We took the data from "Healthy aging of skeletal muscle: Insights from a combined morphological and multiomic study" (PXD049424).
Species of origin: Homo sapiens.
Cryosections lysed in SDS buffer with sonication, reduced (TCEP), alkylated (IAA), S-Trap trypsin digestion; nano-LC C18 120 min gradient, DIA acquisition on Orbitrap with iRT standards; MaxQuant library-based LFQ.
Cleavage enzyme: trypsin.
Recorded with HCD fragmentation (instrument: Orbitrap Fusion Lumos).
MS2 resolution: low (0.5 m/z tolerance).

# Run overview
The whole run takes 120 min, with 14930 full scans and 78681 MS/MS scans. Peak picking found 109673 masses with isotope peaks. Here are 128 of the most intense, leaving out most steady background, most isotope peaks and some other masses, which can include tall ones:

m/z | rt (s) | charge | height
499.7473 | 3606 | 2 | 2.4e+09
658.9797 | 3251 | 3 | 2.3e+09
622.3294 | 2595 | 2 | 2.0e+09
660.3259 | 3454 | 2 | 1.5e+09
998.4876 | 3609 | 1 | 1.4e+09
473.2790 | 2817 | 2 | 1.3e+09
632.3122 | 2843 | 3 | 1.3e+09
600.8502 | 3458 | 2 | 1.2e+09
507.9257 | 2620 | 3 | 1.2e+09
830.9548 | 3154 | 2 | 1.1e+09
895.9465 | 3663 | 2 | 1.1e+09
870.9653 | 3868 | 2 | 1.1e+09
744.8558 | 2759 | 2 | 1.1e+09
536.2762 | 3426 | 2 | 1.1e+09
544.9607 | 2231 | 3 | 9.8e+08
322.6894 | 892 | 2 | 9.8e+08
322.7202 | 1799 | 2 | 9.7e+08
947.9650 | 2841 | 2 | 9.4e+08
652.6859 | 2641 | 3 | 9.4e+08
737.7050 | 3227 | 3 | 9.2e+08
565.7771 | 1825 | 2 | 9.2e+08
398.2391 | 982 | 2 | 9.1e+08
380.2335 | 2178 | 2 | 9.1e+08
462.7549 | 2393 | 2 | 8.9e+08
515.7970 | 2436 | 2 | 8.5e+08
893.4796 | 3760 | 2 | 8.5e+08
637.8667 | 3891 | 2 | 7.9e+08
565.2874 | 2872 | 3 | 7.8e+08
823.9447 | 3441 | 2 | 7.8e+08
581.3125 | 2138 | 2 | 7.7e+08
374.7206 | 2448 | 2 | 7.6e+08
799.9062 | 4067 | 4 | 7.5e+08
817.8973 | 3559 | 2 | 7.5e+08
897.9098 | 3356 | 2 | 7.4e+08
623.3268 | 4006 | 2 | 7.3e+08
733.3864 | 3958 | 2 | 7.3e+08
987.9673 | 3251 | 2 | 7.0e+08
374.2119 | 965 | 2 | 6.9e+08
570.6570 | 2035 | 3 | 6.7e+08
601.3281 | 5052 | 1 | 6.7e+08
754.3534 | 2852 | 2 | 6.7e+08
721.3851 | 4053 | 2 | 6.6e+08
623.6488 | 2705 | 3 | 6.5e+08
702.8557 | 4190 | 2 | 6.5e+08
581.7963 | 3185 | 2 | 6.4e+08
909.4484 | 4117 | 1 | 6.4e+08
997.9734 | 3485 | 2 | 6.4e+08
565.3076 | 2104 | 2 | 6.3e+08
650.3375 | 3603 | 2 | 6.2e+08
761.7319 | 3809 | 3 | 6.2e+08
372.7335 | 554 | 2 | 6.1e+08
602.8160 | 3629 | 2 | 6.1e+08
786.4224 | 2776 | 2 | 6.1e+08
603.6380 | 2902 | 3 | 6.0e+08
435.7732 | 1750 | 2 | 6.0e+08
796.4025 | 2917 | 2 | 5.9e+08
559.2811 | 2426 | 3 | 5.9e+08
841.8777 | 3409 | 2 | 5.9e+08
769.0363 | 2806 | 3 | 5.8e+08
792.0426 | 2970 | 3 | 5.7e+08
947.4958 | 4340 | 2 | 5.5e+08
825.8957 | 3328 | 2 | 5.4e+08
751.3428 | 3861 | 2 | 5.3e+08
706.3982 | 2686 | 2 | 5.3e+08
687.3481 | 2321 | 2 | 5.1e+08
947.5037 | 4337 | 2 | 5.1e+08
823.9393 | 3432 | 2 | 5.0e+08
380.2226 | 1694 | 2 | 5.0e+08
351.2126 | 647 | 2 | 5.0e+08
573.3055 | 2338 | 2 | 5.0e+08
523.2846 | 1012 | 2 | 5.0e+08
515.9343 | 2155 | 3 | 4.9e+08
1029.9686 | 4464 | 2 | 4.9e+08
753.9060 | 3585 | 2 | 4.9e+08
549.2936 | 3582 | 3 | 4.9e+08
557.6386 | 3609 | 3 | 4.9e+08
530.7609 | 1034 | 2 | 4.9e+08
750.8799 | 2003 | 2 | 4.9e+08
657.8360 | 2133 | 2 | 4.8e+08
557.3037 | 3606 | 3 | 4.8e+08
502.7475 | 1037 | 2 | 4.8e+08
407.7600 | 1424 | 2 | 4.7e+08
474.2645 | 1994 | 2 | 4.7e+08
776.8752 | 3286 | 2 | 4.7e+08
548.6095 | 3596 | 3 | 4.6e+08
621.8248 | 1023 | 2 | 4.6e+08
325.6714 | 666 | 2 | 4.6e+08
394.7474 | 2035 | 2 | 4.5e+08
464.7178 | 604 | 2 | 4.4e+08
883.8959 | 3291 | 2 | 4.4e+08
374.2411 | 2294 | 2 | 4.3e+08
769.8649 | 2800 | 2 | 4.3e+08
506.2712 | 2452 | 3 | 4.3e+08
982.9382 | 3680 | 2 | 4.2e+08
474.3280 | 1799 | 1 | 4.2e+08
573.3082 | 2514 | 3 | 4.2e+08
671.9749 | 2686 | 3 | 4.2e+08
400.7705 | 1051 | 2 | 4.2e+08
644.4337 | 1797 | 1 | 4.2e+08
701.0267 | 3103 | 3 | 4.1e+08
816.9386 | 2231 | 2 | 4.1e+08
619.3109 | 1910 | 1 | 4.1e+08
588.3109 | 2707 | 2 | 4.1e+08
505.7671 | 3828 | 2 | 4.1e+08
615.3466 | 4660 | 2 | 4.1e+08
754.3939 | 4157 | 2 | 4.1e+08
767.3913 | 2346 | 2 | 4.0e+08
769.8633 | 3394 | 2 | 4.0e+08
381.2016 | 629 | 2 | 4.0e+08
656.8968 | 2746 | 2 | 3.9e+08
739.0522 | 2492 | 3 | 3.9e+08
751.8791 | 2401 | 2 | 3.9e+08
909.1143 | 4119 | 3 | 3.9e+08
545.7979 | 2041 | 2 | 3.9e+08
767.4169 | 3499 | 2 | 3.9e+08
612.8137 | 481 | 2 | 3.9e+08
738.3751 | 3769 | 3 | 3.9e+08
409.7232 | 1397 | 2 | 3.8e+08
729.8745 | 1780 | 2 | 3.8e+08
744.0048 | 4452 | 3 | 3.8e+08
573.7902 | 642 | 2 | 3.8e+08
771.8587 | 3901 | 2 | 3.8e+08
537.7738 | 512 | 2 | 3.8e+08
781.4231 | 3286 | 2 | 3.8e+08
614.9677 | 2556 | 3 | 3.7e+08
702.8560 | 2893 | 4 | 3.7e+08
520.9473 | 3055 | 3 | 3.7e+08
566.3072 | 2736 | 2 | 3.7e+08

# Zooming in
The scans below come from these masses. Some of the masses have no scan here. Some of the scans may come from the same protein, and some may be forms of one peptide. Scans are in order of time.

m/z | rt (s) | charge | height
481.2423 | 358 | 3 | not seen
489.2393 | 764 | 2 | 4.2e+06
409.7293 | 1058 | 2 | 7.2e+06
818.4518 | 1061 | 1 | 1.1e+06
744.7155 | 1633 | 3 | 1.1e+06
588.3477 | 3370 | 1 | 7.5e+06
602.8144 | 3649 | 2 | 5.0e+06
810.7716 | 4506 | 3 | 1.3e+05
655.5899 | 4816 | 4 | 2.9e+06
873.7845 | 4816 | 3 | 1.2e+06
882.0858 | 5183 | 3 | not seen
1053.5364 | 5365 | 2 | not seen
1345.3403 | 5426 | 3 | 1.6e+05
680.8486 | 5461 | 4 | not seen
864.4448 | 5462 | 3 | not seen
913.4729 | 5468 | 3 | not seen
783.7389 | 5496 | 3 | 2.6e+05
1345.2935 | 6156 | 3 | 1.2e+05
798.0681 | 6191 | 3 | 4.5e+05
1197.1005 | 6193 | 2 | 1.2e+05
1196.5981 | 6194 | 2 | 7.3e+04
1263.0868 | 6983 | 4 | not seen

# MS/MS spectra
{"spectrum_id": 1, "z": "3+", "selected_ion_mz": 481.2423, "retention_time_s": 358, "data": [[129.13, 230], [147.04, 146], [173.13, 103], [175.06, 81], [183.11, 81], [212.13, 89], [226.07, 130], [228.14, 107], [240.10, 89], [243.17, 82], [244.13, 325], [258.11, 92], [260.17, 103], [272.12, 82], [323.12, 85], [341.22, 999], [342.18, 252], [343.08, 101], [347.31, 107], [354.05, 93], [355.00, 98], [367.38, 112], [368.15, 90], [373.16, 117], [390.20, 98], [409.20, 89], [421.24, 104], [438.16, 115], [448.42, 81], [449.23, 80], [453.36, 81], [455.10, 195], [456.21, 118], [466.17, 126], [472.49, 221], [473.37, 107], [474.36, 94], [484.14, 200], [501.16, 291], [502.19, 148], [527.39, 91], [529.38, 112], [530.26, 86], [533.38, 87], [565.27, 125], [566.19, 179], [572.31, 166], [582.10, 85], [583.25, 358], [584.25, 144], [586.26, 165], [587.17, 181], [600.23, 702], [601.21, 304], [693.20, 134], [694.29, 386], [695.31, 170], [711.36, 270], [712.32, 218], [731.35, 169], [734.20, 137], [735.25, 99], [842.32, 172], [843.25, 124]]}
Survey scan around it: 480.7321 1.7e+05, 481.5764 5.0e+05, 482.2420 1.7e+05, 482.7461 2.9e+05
Labelled peaks: 147.04 y_1+ | 244.13 y_2+ | 341.22 y_3+ | 455.10 y_4+ | 583.25 y_5+ | 711.36 y_6+ | 842.32 y_7+ | 258.11 b_2+ | 373.16 b_3+ | 501.16 b_4+ | 600.23 b_5+ | 731.35 b_6+ | 226.07 y_2-H2O+ | 323.12 y_3-H2O+ | 438.16 y_4-NH3+ | 565.27 y_5-H2O+ | 566.19 y_5-NH3+ | 694.29 y_6-NH3+ | 240.10 b_2-H2O+ | 484.14 b_4-NH3+ | 584.25 y_5+ 13C | 601.21 b_5+ 13C | 695.31 y_6-NH3+ 13C
Proposed sequence: KEDQVMQQNPPK
How sure: near certain, 99%
Source protein: Myosin-7 (MYH7, P12883)

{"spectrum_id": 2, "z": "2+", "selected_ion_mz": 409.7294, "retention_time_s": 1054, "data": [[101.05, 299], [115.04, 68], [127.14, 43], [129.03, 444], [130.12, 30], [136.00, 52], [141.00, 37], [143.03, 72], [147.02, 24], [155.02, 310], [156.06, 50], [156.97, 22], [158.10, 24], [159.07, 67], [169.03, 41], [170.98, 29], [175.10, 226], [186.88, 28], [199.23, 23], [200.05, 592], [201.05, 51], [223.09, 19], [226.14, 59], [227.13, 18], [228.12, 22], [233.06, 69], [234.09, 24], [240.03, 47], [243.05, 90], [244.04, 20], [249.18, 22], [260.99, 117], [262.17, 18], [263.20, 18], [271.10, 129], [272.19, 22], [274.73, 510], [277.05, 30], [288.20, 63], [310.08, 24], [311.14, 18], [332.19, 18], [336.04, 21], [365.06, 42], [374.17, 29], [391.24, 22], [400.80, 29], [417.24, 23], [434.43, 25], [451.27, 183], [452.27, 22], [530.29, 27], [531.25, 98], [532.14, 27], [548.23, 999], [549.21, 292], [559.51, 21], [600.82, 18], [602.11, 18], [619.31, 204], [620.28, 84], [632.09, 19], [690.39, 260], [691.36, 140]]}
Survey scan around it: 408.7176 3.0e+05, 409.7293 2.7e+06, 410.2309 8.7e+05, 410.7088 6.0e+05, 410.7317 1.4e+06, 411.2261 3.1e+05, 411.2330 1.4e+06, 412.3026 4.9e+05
Labelled peaks: 175.10 y_1+ | 288.20 y_2+ | 451.27 y_3+ | 548.23 y_4+ | 274.73 y_4++ | 619.31 y_5+ | 690.39 y_6+ | 129.03 b_2+ | 200.05 b_3+ | 271.10 b_4+ | 531.25 b_6+ | 158.10 y_1-NH3+ | 530.29 y_4-H2O+ | 101.05 a_2+ | 136.00 Imm-Y | 452.27 y_3+ 13C | 532.14 b_6+ 13C | 549.21 y_4+ 13C | 620.28 y_5+ 13C | 691.36 y_6+ 13C
Proposed sequence: GAAAPYLR
How sure: near certain, 99%
Source protein: Myosin-7 (MYH7, P12883)

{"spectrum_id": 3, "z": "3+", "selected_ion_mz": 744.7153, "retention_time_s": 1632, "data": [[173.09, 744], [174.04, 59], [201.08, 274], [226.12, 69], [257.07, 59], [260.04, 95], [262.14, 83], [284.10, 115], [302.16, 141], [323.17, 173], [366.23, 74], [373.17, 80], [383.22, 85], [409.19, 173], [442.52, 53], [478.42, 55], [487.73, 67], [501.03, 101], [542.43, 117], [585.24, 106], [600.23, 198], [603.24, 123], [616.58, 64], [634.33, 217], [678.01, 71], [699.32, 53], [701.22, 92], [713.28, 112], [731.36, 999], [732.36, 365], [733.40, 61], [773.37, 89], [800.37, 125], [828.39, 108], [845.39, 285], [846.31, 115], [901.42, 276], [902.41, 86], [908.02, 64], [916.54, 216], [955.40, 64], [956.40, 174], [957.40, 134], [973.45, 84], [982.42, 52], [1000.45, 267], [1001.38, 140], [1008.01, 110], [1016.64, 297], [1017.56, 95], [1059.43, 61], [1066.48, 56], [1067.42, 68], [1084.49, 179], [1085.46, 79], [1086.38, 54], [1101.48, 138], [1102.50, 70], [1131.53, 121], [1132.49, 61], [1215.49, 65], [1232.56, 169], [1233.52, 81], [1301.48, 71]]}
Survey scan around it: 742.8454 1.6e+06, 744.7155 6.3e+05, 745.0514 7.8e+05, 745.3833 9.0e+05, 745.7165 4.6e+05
Labelled peaks: 262.14 y_2+ | 409.19 y_3+ | 634.33 y_5+ | 731.36 y_6+ | 366.23 y_6++ | 845.39 y_7+ | 973.45 y_8+ | 1101.48 y_9+ | 1232.56 y_10+ | 916.54 y_15++ | 1016.64 y_17++ | 678.01 y_17+++ | 1066.48 y_18++ | 201.08 b_2+ | 302.16 b_3+ | 773.37 b_7+ | 901.42 b_8+ | 1000.45 b_9+ | 501.03 b_9++ | 1131.53 b_10+ | 800.37 b_14++ | 713.28 y_6-H2O+ | 828.39 y_7-NH3+ | 955.40 y_8-H2O+ | 956.40 y_8-NH3+ | 1084.49 y_9-NH3+ | 542.43 y_9-H2O++ | 1215.49 y_10-NH3+ | 284.10 b_3-H2O+ | 383.22 b_4-H2O+ | 982.42 b_9-H2O+ | 173.09 a_2+ | 373.17 a_4+ | 732.36 y_6+ 13C | 846.31 y_7+ 13C | 902.41 b_8+ 13C | 957.40 y_8-NH3+ 13C | 1001.38 b_9+ 13C | 1085.46 y_9-NH3+ 13C | 1102.50 y_9+ 13C | 1132.49 b_10+ 13C | 1233.52 y_10+ 13C
Proposed sequence: TVTVKEDQVMQQNPPKFDK
How sure: near certain, 99%
Source protein: Myosin-7 (MYH7, P12883)

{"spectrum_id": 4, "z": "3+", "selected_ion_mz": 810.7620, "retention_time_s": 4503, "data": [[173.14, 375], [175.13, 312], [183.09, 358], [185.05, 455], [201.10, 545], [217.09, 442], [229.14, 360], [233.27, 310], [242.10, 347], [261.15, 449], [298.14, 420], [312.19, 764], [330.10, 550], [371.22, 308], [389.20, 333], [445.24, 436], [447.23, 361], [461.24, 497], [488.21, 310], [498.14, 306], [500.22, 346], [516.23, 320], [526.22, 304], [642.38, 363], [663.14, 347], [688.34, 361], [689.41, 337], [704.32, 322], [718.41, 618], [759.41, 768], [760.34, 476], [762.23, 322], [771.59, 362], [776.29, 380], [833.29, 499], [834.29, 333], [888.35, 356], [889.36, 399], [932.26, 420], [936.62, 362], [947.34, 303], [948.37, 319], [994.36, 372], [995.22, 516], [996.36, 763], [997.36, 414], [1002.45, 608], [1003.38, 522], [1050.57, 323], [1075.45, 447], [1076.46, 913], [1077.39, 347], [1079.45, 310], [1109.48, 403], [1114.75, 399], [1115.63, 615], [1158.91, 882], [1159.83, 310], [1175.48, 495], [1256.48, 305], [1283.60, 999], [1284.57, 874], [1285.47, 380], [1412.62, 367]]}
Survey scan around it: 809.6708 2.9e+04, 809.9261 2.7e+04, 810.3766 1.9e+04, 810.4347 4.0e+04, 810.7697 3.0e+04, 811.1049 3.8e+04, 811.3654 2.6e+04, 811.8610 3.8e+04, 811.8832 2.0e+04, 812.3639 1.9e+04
Labelled peaks: 461.24 y_4+ | 688.34 y_6+ | 759.41 y_7+ | 888.35 y_8+ | 771.59 y_14++ | 994.36 y_18++ | 1115.63 y_20++ | 201.10 b_2+ | 330.10 b_3+ | 776.29 b_7+ | 889.36 b_8+ | 242.10 y_2-H2O+ | 183.09 b_2-H2O+ | 173.14 a_2+ | 760.34 y_7+ 13C
Proposed sequence: ISELDAFLKEPALN(deam)EANLSNLK
How sure: long shot, 30%
Could also be: ISELDAFLKEPALNEAN(deam)LSNLK - long shot, 25%; ISELDAFLKEPALNEANLSNLK picked at isotope +1 - long shot, 20%
Source protein: Proteasome activator complex subunit 1 (PSME1, Q06323), if the peptide is right

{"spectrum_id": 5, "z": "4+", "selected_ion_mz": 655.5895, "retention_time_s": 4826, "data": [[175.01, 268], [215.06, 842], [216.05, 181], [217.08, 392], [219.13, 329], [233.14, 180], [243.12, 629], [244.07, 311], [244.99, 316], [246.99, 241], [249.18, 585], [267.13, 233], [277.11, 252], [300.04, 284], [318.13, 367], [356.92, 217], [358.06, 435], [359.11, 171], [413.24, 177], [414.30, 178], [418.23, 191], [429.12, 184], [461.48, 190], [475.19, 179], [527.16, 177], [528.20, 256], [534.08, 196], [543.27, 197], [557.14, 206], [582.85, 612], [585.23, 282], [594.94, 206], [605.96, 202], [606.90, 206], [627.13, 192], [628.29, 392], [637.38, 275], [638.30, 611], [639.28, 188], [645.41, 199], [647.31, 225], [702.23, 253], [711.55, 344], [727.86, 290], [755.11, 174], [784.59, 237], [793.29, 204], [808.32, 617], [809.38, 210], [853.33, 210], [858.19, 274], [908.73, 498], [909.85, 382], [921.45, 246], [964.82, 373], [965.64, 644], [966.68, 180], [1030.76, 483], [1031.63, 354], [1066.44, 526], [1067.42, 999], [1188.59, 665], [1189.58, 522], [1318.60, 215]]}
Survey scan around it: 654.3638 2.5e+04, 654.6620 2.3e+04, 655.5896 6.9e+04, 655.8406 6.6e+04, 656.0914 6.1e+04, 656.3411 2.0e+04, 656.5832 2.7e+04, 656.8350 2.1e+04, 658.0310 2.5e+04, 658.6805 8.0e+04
Labelled peaks: 175.01 y_1+ | 418.23 y_3+ | 645.41 y_5+ | 808.32 y_6+ | 921.45 y_7+ | 461.48 y_7++ | 1188.59 y_10+ | 594.94 y_10++ | 727.86 y_12++ | 784.59 y_13++ | 858.19 y_14++ | 908.73 y_15++ | 964.82 y_16++ | 1030.76 y_17++ | 1066.44 y_18++ | 793.29 y_20+++ | 243.12 b_2+ | 358.06 b_3+ | 215.06 a_2+ | 809.38 y_6+ 13C | 1189.58 y_10+ 13C
Proposed sequence: IEDMAMLTFLHEPAVLYNLKDR
How sure: near certain, 99%
Source protein: Myosin-7 (MYH7, P12883)

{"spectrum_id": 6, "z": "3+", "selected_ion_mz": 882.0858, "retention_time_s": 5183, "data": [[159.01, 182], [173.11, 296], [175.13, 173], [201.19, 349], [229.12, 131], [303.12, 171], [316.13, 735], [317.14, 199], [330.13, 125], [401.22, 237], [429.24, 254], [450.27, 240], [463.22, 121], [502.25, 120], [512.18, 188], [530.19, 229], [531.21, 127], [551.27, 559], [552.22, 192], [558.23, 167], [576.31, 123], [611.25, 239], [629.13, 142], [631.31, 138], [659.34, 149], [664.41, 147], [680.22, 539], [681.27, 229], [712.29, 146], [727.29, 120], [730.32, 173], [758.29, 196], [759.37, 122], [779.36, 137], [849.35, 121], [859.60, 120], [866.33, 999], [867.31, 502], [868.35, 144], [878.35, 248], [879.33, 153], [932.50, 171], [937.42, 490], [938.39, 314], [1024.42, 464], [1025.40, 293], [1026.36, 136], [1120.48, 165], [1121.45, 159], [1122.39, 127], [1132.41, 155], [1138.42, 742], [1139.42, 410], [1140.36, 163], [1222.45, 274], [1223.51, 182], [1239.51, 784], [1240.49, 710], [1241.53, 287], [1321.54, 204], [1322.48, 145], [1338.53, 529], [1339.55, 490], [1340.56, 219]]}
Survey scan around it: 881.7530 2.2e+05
Labelled peaks: 175.13 y_1+ | 303.12 y_2+ | 450.27 y_3+ | 551.27 y_4+ | 680.22 y_5+ | 866.33 y_6+ | 937.42 y_7+ | 1024.42 y_8+ | 1139.42 y_9+ | 1240.49 y_10+ | 1339.55 y_11+ | 878.35 y_16++ | 201.19 b_2+ | 316.13 b_3+ | 429.24 b_4+ | 576.31 b_5+ | 849.35 y_6-NH3+ | 1321.54 y_11-H2O+ | 558.23 b_5-H2O+ | 659.34 b_6-H2O+ | 758.29 b_7-H2O+ | 173.11 a_2+ | 401.22 a_4+ | 1222.45 y_23++ or y_10-H2O+ | 159.01 Imm-W | 552.22 y_4+ 13C | 681.27 y_5+ 13C | 759.37 b_7-H2O+ 13C | 867.31 y_6+ 13C | 938.39 y_7+ 13C | 1025.40 y_8+ 13C | 1140.36 y_9+ 13C | 1241.53 y_10+ 13C | 1322.48 y_11-H2O+ 13C | 1340.56 y_11+ 13C
Proposed sequence: SLDIFTVGGSGDGVVTN(deam)SAWETFQR
How sure: very likely, 85%
Source protein: Laminin subunit beta-1 (LAMB1, P07942)

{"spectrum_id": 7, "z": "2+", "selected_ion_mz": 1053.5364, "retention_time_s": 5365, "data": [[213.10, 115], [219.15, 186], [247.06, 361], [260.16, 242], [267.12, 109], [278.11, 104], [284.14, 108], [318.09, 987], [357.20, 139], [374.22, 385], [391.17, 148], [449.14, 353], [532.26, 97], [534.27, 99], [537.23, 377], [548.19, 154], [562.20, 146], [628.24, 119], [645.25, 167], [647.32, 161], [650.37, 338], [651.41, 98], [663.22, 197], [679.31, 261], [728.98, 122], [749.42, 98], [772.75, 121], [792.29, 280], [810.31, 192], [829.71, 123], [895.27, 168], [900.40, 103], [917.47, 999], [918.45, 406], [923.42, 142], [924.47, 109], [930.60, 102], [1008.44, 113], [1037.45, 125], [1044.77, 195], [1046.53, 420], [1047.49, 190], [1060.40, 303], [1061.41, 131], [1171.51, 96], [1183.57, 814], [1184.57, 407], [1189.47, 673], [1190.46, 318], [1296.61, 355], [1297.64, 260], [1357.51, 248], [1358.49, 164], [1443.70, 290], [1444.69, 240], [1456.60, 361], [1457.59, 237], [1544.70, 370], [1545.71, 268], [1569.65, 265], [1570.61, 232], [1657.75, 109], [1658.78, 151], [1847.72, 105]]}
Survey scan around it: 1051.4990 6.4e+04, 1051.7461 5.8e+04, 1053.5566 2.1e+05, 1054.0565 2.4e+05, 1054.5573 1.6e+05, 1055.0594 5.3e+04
Labelled peaks: 260.16 y_2+ | 374.22 y_3+ | 537.23 y_4+ | 650.37 y_5+ | 749.42 y_6+ | 917.47 y_8+ | 1046.53 y_9+ | 1183.57 y_10+ | 1296.61 y_11+ | 1443.70 y_12+ | 1544.70 y_13+ | 1657.75 y_14+ | 829.71 y_14++ | 930.60 y_16++ | 247.06 b_2+ | 318.09 b_3+ | 449.14 b_4+ | 562.20 b_5+ | 663.22 b_6+ | 810.31 b_7+ | 923.42 b_8+ | 1060.40 b_9+ | 1189.47 b_10+ | 1357.51 b_12+ | 679.31 b_12++ | 1456.60 b_13+ | 728.98 b_13++ | 1569.65 b_14+ | 357.20 y_3-NH3+ | 900.40 y_8-NH3+ | 645.25 b_6-H2O+ | 792.29 b_7-H2O+ | 1171.51 b_10-H2O+ | 219.15 a_2+ | 534.27 a_5+ | 895.27 y_15++ or a_8+ | 1044.77 precursor-H2O++ | 651.41 y_5+ 13C | 918.45 y_8+ 13C | 1047.49 y_9+ 13C | 1061.41 b_9+ 13C | 1184.57 y_10+ 13C | 1190.46 b_10+ 13C | 1297.64 y_11+ 13C | 1358.49 b_12+ 13C | 1444.69 y_12+ 13C | 1457.59 b_13+ 13C | 1545.71 y_13+ 13C | 1570.61 b_14+ 13C
Proposed sequence: DMAMLTFLHEPAVLYNLK
How sure: near certain, 99%
Source protein: Myosin-7 (MYH7, P12883)

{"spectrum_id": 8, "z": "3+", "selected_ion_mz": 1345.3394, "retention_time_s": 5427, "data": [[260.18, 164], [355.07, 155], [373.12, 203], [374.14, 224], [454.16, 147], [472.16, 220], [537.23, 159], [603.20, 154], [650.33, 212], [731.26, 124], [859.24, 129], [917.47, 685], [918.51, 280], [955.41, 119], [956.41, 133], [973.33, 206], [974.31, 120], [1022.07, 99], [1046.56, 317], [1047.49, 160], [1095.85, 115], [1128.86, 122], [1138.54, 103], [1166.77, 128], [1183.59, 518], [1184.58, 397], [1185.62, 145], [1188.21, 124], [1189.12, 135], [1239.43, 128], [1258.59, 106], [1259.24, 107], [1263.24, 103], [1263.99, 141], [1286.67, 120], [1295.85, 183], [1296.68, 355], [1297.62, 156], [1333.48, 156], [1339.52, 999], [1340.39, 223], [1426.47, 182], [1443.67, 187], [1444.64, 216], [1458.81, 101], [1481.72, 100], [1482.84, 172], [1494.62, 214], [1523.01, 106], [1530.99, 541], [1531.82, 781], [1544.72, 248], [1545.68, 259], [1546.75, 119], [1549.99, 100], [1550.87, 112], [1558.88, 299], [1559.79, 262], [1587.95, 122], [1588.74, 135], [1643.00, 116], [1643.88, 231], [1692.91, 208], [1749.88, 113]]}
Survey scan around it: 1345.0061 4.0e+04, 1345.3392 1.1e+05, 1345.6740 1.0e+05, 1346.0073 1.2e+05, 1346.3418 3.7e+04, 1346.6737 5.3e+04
Labelled peaks: 260.18 y_2+ | 374.14 y_3+ | 537.23 y_4+ | 650.33 y_5+ | 917.47 y_8+ | 1046.56 y_9+ | 1183.59 y_10+ | 1296.68 y_11+ | 1443.67 y_12+ | 1544.72 y_13+ | 1530.99 y_26++ | 1587.95 y_27++ | 373.12 b_3+ | 472.16 b_4+ | 603.20 b_5+ | 731.26 b_6+ | 859.24 b_7+ | 973.33 b_8+ | 1022.07 b_17++ | 1494.62 b_25++ | 1558.88 b_26++ | 355.07 b_3-H2O+ | 454.16 b_4-H2O+ | 1286.67 b_22-H2O++ | 956.41 y_24+++ or b_8-NH3+ | 1188.21 y_30+++ or b_20++ | 1643.00 b_28++ or y_28-H2O++ | 918.51 y_8+ 13C | 974.31 b_8+ 13C | 1047.49 y_9+ 13C | 1184.58 y_10+ 13C | 1297.62 y_11+ 13C | 1545.68 y_13+ 13C
Proposed sequence: EDQVMQQNPPKFDKIEDMAMLTFLHEPAVLYNLK picked at isotope +1
How sure: likely, 80%
Source protein: Myosin-7 (MYH7, P12883), if the peptide is right

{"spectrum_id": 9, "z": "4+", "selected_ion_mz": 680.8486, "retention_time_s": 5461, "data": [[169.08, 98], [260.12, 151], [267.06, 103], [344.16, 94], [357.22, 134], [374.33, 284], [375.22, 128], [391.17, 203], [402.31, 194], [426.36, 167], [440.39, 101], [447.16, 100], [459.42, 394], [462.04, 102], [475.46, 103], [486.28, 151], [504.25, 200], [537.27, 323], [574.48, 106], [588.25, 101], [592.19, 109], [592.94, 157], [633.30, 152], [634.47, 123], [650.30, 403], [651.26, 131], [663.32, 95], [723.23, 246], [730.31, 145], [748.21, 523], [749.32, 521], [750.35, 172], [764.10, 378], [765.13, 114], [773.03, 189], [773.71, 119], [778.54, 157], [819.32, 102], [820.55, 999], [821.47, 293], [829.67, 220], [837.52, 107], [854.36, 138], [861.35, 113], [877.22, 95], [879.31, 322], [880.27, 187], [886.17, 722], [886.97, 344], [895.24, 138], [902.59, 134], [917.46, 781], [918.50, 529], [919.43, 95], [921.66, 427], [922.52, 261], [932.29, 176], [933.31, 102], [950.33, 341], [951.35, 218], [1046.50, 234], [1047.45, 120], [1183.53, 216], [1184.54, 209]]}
Relative to scan 7, this peptide measures about 614.31 Da heavier. The peaks in common include that scan's y_2+, y_4+, y_5+, y_8+, y_9+ and y_10+.
Labelled peaks: 260.12 y_2+ | 537.27 y_4+ | 650.30 y_5+ | 917.46 y_8+ | 459.42 y_8++ | 1046.50 y_9+ | 1183.53 y_10+ | 764.10 y_13++ | 886.17 y_15++ | 921.66 y_16++ | 391.17 b_3+ | 504.25 b_4+ | 748.21 b_6+ | 879.31 b_7+ | 440.39 b_7++ | 950.33 b_8+ | 902.59 b_15++ | 486.28 b_4-H2O+ | 730.31 b_6-H2O+ | 861.35 b_7-H2O+ | 932.29 b_8-H2O+ | 633.30 b_5+ or y_5-NH3+ | 820.55 y_14++ or y_7+ | 651.26 y_5+ 13C | 880.27 b_7+ 13C | 918.50 y_8+ 13C | 951.35 b_8+ 13C | 1047.45 y_9+ 13C
Proposed sequence: FDKIEDMAMLT(-h2o)FLHEPAVLYNLK
How sure: likely, 80%
Source protein: Myosin-7 (MYH7, P12883), if the peptide is right

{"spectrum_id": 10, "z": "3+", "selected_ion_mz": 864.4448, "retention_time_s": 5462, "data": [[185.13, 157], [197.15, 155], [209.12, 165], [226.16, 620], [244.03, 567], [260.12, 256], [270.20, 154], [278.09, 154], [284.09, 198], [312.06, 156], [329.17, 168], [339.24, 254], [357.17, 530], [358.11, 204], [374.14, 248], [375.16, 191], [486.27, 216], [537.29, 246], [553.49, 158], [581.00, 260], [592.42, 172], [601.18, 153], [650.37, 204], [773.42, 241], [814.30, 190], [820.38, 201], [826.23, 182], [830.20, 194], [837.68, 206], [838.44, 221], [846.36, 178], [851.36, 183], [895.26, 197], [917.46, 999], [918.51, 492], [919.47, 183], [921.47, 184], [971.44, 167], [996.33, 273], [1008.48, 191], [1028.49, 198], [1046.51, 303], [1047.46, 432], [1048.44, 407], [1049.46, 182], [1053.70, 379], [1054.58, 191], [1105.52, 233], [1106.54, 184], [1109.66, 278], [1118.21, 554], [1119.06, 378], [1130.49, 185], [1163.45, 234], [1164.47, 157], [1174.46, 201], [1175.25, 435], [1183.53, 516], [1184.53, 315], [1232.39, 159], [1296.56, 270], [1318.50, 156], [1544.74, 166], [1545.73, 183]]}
Relative to scan 7, the neutral mass is about 485.25 Da heavier. Recurring here: that scan's y_3+, y_4+, y_5+, y_8+, y_9+, y_10+, y_11+ and y_13+. Shifted by that mass, divided by the ion's charge: that scan's b_5+ to 1047.46 (b_9+ here), b_9+ to 1545.73 (b_13+ here), b_13++ to 971.44 (b_17++ here).
Labelled peaks: 260.12 y_2+ | 374.14 y_3+ | 537.29 y_4+ | 650.37 y_5+ | 820.38 y_7+ | 917.46 y_8+ | 1046.51 y_9+ | 1183.53 y_10+ | 592.42 y_10++ | 1296.56 y_11+ | 1544.74 y_13+ | 895.26 y_15++ | 996.33 y_17++ | 1053.70 y_18++ | 1118.21 y_19++ | 1174.46 y_20++ | 826.23 y_21+++ | 244.03 b_2+ | 357.17 b_3+ | 486.27 b_4+ | 601.18 b_5+ | 1047.46 b_9+ | 1545.73 b_13+ | 837.68 b_14++ | 971.44 b_17++ | 1109.66 b_19++ | 1130.49 b_10-H2O+ | 329.17 a_3+ | 773.42 b_13++ or y_13++ | 1028.49 y_9-H2O+ or b_18++ | 918.51 y_8+ 13C | 1184.53 y_10+ 13C
Proposed sequence: DKIEDMAMLTFLHEPAVLYNLK
How sure: near certain, 99%
Source protein: Myosin-7 (MYH7, P12883)

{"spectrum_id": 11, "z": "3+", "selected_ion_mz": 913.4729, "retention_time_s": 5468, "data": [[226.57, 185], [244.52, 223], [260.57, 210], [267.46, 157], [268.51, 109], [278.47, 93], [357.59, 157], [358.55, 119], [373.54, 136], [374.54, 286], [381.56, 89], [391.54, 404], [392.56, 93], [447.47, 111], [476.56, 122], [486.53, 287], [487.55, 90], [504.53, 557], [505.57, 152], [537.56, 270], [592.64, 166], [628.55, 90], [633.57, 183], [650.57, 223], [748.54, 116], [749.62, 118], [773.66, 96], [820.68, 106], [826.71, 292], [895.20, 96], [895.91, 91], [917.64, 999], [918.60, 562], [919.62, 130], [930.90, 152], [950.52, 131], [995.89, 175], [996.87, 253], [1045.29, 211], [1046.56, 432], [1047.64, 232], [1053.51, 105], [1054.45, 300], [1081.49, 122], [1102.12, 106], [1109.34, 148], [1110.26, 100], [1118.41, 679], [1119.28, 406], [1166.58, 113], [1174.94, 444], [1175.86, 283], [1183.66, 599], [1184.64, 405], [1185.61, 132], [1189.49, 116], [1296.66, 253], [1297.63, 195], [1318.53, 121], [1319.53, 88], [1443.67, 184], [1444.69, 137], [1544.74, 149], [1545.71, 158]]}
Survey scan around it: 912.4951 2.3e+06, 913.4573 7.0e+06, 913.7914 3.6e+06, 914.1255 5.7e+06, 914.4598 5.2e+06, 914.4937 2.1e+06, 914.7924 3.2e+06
Relative to scan 10, this peptide measures about 147.08 Da heavier. The peaks in common include that scan's y_5+, y_7+, y_8+, y_9+, y_10++, y_15++, y_19++ and y_20++. Shifted by that mass: that scan's b_2+ to 391.54 (b_3+ here), b_3+ to 504.53 (b_4+ here), b_4+ to 633.57 (b_5+ here), b_5+ to 748.54 (b_6+ here).
Labelled peaks: 260.57 y_2+ | 374.54 y_3+ | 537.56 y_4+ | 650.57 y_5+ | 749.62 y_6+ | 820.68 y_7+ | 917.64 y_8+ | 1046.56 y_9+ | 592.64 y_10++ | 895.20 y_15++ | 930.90 y_16++ | 1118.41 y_19++ | 1174.94 y_20++ | 391.54 b_3+ | 504.53 b_4+ | 633.57 b_5+ | 748.54 b_6+ | 950.52 b_8+ | 1081.49 b_9+ | 995.89 b_17++ | 486.53 b_4-H2O+ | 1296.66 y_22++ or b_22++ | 392.56 b_3+ 13C | 487.55 b_4-H2O+ 13C | 505.57 b_4+ 13C | 918.60 y_8+ 13C | 1047.64 y_9+ 13C
Proposed sequence: FDKIEDMAMLTFLHEPAVLYNLK
How sure: near certain, 99%
Source protein: Myosin-7 (MYH7, P12883)

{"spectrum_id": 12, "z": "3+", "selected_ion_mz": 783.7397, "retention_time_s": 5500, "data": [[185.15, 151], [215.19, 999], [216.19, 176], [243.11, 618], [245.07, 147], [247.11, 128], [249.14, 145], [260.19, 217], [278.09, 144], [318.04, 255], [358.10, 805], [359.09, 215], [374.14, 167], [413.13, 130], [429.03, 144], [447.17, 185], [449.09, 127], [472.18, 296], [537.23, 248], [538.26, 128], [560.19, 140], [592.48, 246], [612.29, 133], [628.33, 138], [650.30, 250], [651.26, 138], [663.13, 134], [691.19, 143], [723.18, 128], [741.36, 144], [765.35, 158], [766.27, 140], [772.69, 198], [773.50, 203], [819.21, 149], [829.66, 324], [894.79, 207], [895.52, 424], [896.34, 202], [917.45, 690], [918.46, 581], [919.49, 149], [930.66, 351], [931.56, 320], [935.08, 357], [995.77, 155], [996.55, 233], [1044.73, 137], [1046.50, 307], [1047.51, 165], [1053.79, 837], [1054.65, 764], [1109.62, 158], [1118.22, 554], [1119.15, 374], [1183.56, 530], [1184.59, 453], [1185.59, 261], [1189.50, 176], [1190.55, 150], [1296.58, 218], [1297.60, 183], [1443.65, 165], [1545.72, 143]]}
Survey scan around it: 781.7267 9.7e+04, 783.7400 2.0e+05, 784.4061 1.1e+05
Labelled peaks: 260.19 y_2+ | 374.14 y_3+ | 537.23 y_4+ | 650.30 y_5+ | 917.45 y_8+ | 1046.50 y_9+ | 1183.56 y_10+ | 592.48 y_10++ | 1296.58 y_11+ | 1443.65 y_12+ | 772.69 y_13++ | 829.66 y_14++ | 894.79 y_15++ | 930.66 y_16++ | 995.77 y_17++ | 1053.79 y_18++ | 1118.22 y_19++ | 243.11 b_2+ | 358.10 b_3+ | 560.19 b_5+ | 691.19 b_6+ | 765.35 b_13++ | 215.19 a_2+ | 359.09 b_3+ 13C | 651.26 y_5+ 13C | 1047.51 y_9+ 13C | 1184.59 y_10+ 13C | 1297.60 y_11+ 13C
Proposed sequence: IEDMAMLTFLHEPAVLYNLK picked at isotope +1
How sure: very likely, 85%
Source protein: Myosin-7 (MYH7, P12883)

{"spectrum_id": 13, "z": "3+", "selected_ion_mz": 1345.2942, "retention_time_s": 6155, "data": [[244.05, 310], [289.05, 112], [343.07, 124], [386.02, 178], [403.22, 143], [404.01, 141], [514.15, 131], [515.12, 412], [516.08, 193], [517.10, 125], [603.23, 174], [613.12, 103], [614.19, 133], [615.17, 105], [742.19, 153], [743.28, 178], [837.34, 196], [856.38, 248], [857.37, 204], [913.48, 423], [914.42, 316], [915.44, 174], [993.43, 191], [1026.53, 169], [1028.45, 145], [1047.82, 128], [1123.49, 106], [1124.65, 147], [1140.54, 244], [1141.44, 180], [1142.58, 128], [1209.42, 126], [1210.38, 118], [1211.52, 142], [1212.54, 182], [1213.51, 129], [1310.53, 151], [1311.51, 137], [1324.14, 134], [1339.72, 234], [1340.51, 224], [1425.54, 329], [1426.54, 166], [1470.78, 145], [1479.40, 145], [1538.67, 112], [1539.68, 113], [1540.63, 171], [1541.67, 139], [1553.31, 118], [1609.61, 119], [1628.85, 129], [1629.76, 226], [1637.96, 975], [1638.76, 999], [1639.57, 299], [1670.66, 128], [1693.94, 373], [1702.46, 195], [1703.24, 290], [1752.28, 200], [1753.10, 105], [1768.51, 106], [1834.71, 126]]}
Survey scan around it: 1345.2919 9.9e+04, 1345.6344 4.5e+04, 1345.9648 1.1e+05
Labelled peaks: 403.22 y_3+ | 603.23 y_5+ | 856.38 y_8+ | 913.48 y_9+ | 1026.53 y_10+ | 1212.54 y_12+ | 1470.78 y_14+ | 1670.66 y_16+ | 1324.14 y_24++ | 1479.40 y_26++ | 1637.96 y_29++ | 1702.46 y_30++ | 1752.28 y_31++ | 289.05 b_2+ | 1123.49 y_11-H2O+ | 515.12 b_4-NH3+ | 613.12 b_5-H2O+ | 614.19 b_5-NH3+ | 386.02 b_3-NH3+ or y_3-NH3+ | 514.15 b_4-H2O+ or y_10++ | 742.19 b_6-H2O+ or y_7-NH3+ | 914.42 y_9+ 13C | 1213.51 y_12+ 13C
Proposed sequence: QC(cam)NEVEPGYYFATLDHYLYEAEEAN(deam)LGPGVSIVER
How sure: very likely, 85%
Source protein: Laminin subunit beta-1 (LAMB1, P07942)

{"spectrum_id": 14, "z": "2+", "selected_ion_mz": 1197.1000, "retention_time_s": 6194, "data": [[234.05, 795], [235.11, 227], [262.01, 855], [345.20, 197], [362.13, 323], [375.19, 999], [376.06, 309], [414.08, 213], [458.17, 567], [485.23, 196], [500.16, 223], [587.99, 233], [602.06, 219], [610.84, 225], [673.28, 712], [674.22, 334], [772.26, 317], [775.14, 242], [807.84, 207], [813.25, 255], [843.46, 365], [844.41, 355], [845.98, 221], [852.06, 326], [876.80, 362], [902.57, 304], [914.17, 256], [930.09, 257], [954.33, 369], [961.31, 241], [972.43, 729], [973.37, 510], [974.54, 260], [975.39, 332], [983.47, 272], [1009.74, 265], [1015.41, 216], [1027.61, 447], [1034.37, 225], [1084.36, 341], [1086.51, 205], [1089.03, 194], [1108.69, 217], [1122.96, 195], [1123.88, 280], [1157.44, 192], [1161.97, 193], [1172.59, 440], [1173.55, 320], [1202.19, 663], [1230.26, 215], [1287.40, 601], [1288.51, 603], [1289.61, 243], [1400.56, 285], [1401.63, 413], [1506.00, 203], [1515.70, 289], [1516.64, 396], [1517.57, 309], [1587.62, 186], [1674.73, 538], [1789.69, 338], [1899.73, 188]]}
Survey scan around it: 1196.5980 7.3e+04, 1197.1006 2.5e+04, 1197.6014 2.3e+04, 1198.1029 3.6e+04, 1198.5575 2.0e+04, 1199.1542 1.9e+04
Labelled peaks: 602.06 y_5+ | 673.28 y_6+ | 772.26 y_7+ | 843.46 y_8+ | 972.43 y_9+ | 1172.59 y_11+ | 1287.40 y_12+ | 1400.56 y_13+ | 1515.70 y_14+ | 1009.74 y_19++ | 262.01 b_2+ | 375.19 b_3+ | 1899.73 y_18-NH3+ | 458.17 b_4-H2O+ | 975.39 b_9-NH3+ | 234.05 a_2+ | 376.06 b_3+ 13C | 674.22 y_6+ 13C | 973.37 y_9+ 13C | 1173.55 y_11+ 13C | 1288.51 y_12+ 13C
Proposed sequence: NFLTQDSADLDSIEAVANEVLK picked at isotope +1
How sure: very likely, 90%
Source protein: Laminin subunit beta-1 (LAMB1, P07942)

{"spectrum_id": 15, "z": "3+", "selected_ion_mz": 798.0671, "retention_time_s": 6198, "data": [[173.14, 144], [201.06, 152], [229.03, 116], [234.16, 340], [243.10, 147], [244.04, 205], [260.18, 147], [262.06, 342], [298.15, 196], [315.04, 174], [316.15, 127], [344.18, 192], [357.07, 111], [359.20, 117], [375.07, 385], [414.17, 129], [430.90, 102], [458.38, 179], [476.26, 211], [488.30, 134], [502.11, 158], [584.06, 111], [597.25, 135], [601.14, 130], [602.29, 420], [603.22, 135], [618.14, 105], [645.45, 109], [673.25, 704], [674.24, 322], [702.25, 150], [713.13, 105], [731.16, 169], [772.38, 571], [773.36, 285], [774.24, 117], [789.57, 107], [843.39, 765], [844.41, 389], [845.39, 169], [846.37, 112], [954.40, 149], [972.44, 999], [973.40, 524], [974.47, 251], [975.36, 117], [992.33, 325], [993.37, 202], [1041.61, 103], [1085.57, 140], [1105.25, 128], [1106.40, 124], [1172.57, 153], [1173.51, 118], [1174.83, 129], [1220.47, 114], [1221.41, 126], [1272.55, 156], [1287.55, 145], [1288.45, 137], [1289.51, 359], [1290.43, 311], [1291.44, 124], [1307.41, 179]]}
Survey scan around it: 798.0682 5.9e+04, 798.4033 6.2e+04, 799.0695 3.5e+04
Labelled peaks: 260.18 y_2+ | 359.20 y_3+ | 488.30 y_4+ | 602.29 y_5+ | 673.25 y_6+ | 772.38 y_7+ | 843.39 y_8+ | 972.44 y_9+ | 1085.57 y_10+ | 1172.57 y_11+ | 1287.55 y_12+ | 262.06 b_2+ | 375.07 b_3+ | 476.26 b_4+ | 992.33 b_9+ | 1220.47 b_11+ | 1307.41 b_12+ | 243.10 y_2-NH3+ | 954.40 y_9-H2O+ | 244.04 b_2-H2O+ | 357.07 b_3-H2O+ | 1289.51 b_12-H2O+ | 234.16 a_2+ | 603.22 y_5+ 13C | 674.24 y_6+ 13C | 773.36 y_7+ 13C | 844.41 y_8+ 13C | 973.40 y_9+ 13C | 993.37 b_9+ 13C | 1173.51 y_11+ 13C | 1288.45 y_12+ 13C | 1290.43 b_12-H2O+ 13C
Proposed sequence: NFLTQDSADLDSIEAVANEVLK
How sure: near certain, 99%
Source protein: Laminin subunit beta-1 (LAMB1, P07942)

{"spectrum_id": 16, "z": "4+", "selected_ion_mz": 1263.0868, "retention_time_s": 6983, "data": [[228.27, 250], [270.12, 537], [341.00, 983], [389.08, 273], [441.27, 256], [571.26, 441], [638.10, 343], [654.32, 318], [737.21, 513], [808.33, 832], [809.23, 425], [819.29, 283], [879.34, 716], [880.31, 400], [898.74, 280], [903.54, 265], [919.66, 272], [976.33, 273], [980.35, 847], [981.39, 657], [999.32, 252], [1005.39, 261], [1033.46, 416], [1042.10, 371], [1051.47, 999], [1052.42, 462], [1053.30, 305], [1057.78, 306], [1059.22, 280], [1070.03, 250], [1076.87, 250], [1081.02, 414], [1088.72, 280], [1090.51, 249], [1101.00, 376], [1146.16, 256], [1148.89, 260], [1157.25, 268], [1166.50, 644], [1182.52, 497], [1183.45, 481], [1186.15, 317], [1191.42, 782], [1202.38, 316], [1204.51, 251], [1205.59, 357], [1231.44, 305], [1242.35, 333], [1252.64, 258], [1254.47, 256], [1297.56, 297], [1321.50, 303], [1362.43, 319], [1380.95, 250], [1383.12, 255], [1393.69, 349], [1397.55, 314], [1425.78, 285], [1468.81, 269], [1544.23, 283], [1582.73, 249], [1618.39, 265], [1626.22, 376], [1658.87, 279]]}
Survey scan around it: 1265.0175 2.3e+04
Labelled peaks: no assignments
Proposed sequence: unidentified

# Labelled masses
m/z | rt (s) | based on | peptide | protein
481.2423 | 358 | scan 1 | KEDQVMQQNPPK | MYH7
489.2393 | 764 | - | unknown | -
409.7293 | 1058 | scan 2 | GAAAPYLR | MYH7
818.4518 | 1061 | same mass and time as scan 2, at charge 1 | GAAAPYLR | MYH7
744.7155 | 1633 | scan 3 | TVTVKEDQVMQQNPPKFDK | MYH7
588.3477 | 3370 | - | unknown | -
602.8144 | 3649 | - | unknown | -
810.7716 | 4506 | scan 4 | ISELDAFLKEPALN(deam)EANLSNLK (only a guess) | PSME1, if the peptide is right
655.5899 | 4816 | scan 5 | IEDMAMLTFLHEPAVLYNLKDR | MYH7
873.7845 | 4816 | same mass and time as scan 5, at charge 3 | IEDMAMLTFLHEPAVLYNLKDR | MYH7
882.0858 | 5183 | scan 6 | SLDIFTVGGSGDGVVTN(deam)SAWETFQR | LAMB1
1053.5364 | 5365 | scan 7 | DMAMLTFLHEPAVLYNLK | MYH7
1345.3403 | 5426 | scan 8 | EDQVMQQNPPKFDKIEDMAMLTFLHEPAVLYNLK picked at isotope +1 (uncertain) | MYH7, if the peptide is right
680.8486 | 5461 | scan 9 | FDKIEDMAMLT(-h2o)FLHEPAVLYNLK (uncertain) | MYH7, if the peptide is right
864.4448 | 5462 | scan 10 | DKIEDMAMLTFLHEPAVLYNLK | MYH7
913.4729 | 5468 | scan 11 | FDKIEDMAMLTFLHEPAVLYNLK | MYH7
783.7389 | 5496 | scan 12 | IEDMAMLTFLHEPAVLYNLK picked at isotope +1 | MYH7
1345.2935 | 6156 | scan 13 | QC(cam)NEVEPGYYFATLDHYLYEAEEAN(deam)LGPGVSIVER | LAMB1
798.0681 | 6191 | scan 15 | NFLTQDSADLDSIEAVANEVLK | LAMB1
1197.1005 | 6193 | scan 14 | NFLTQDSADLDSIEAVANEVLK picked at isotope +1 | LAMB1
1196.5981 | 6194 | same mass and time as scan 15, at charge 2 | NFLTQDSADLDSIEAVANEVLK | LAMB1
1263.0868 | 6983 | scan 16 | unknown | -

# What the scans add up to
- Scans 1, 2, 3, 5, 7, 10, 11 and 12: 8 peptides of Myosin-7 (MYH7, P12883). These scans cover residues 10-17 and 68-108 of its 1935 residues. Scans 8 and 9 may belong here too.
- Scans 6, 13, 14 and 15: 3 peptides of Laminin subunit beta-1 (LAMB1, P07942). These scans cover residues 539-573, 712-736 and 1509-1530 of its 1786 residues.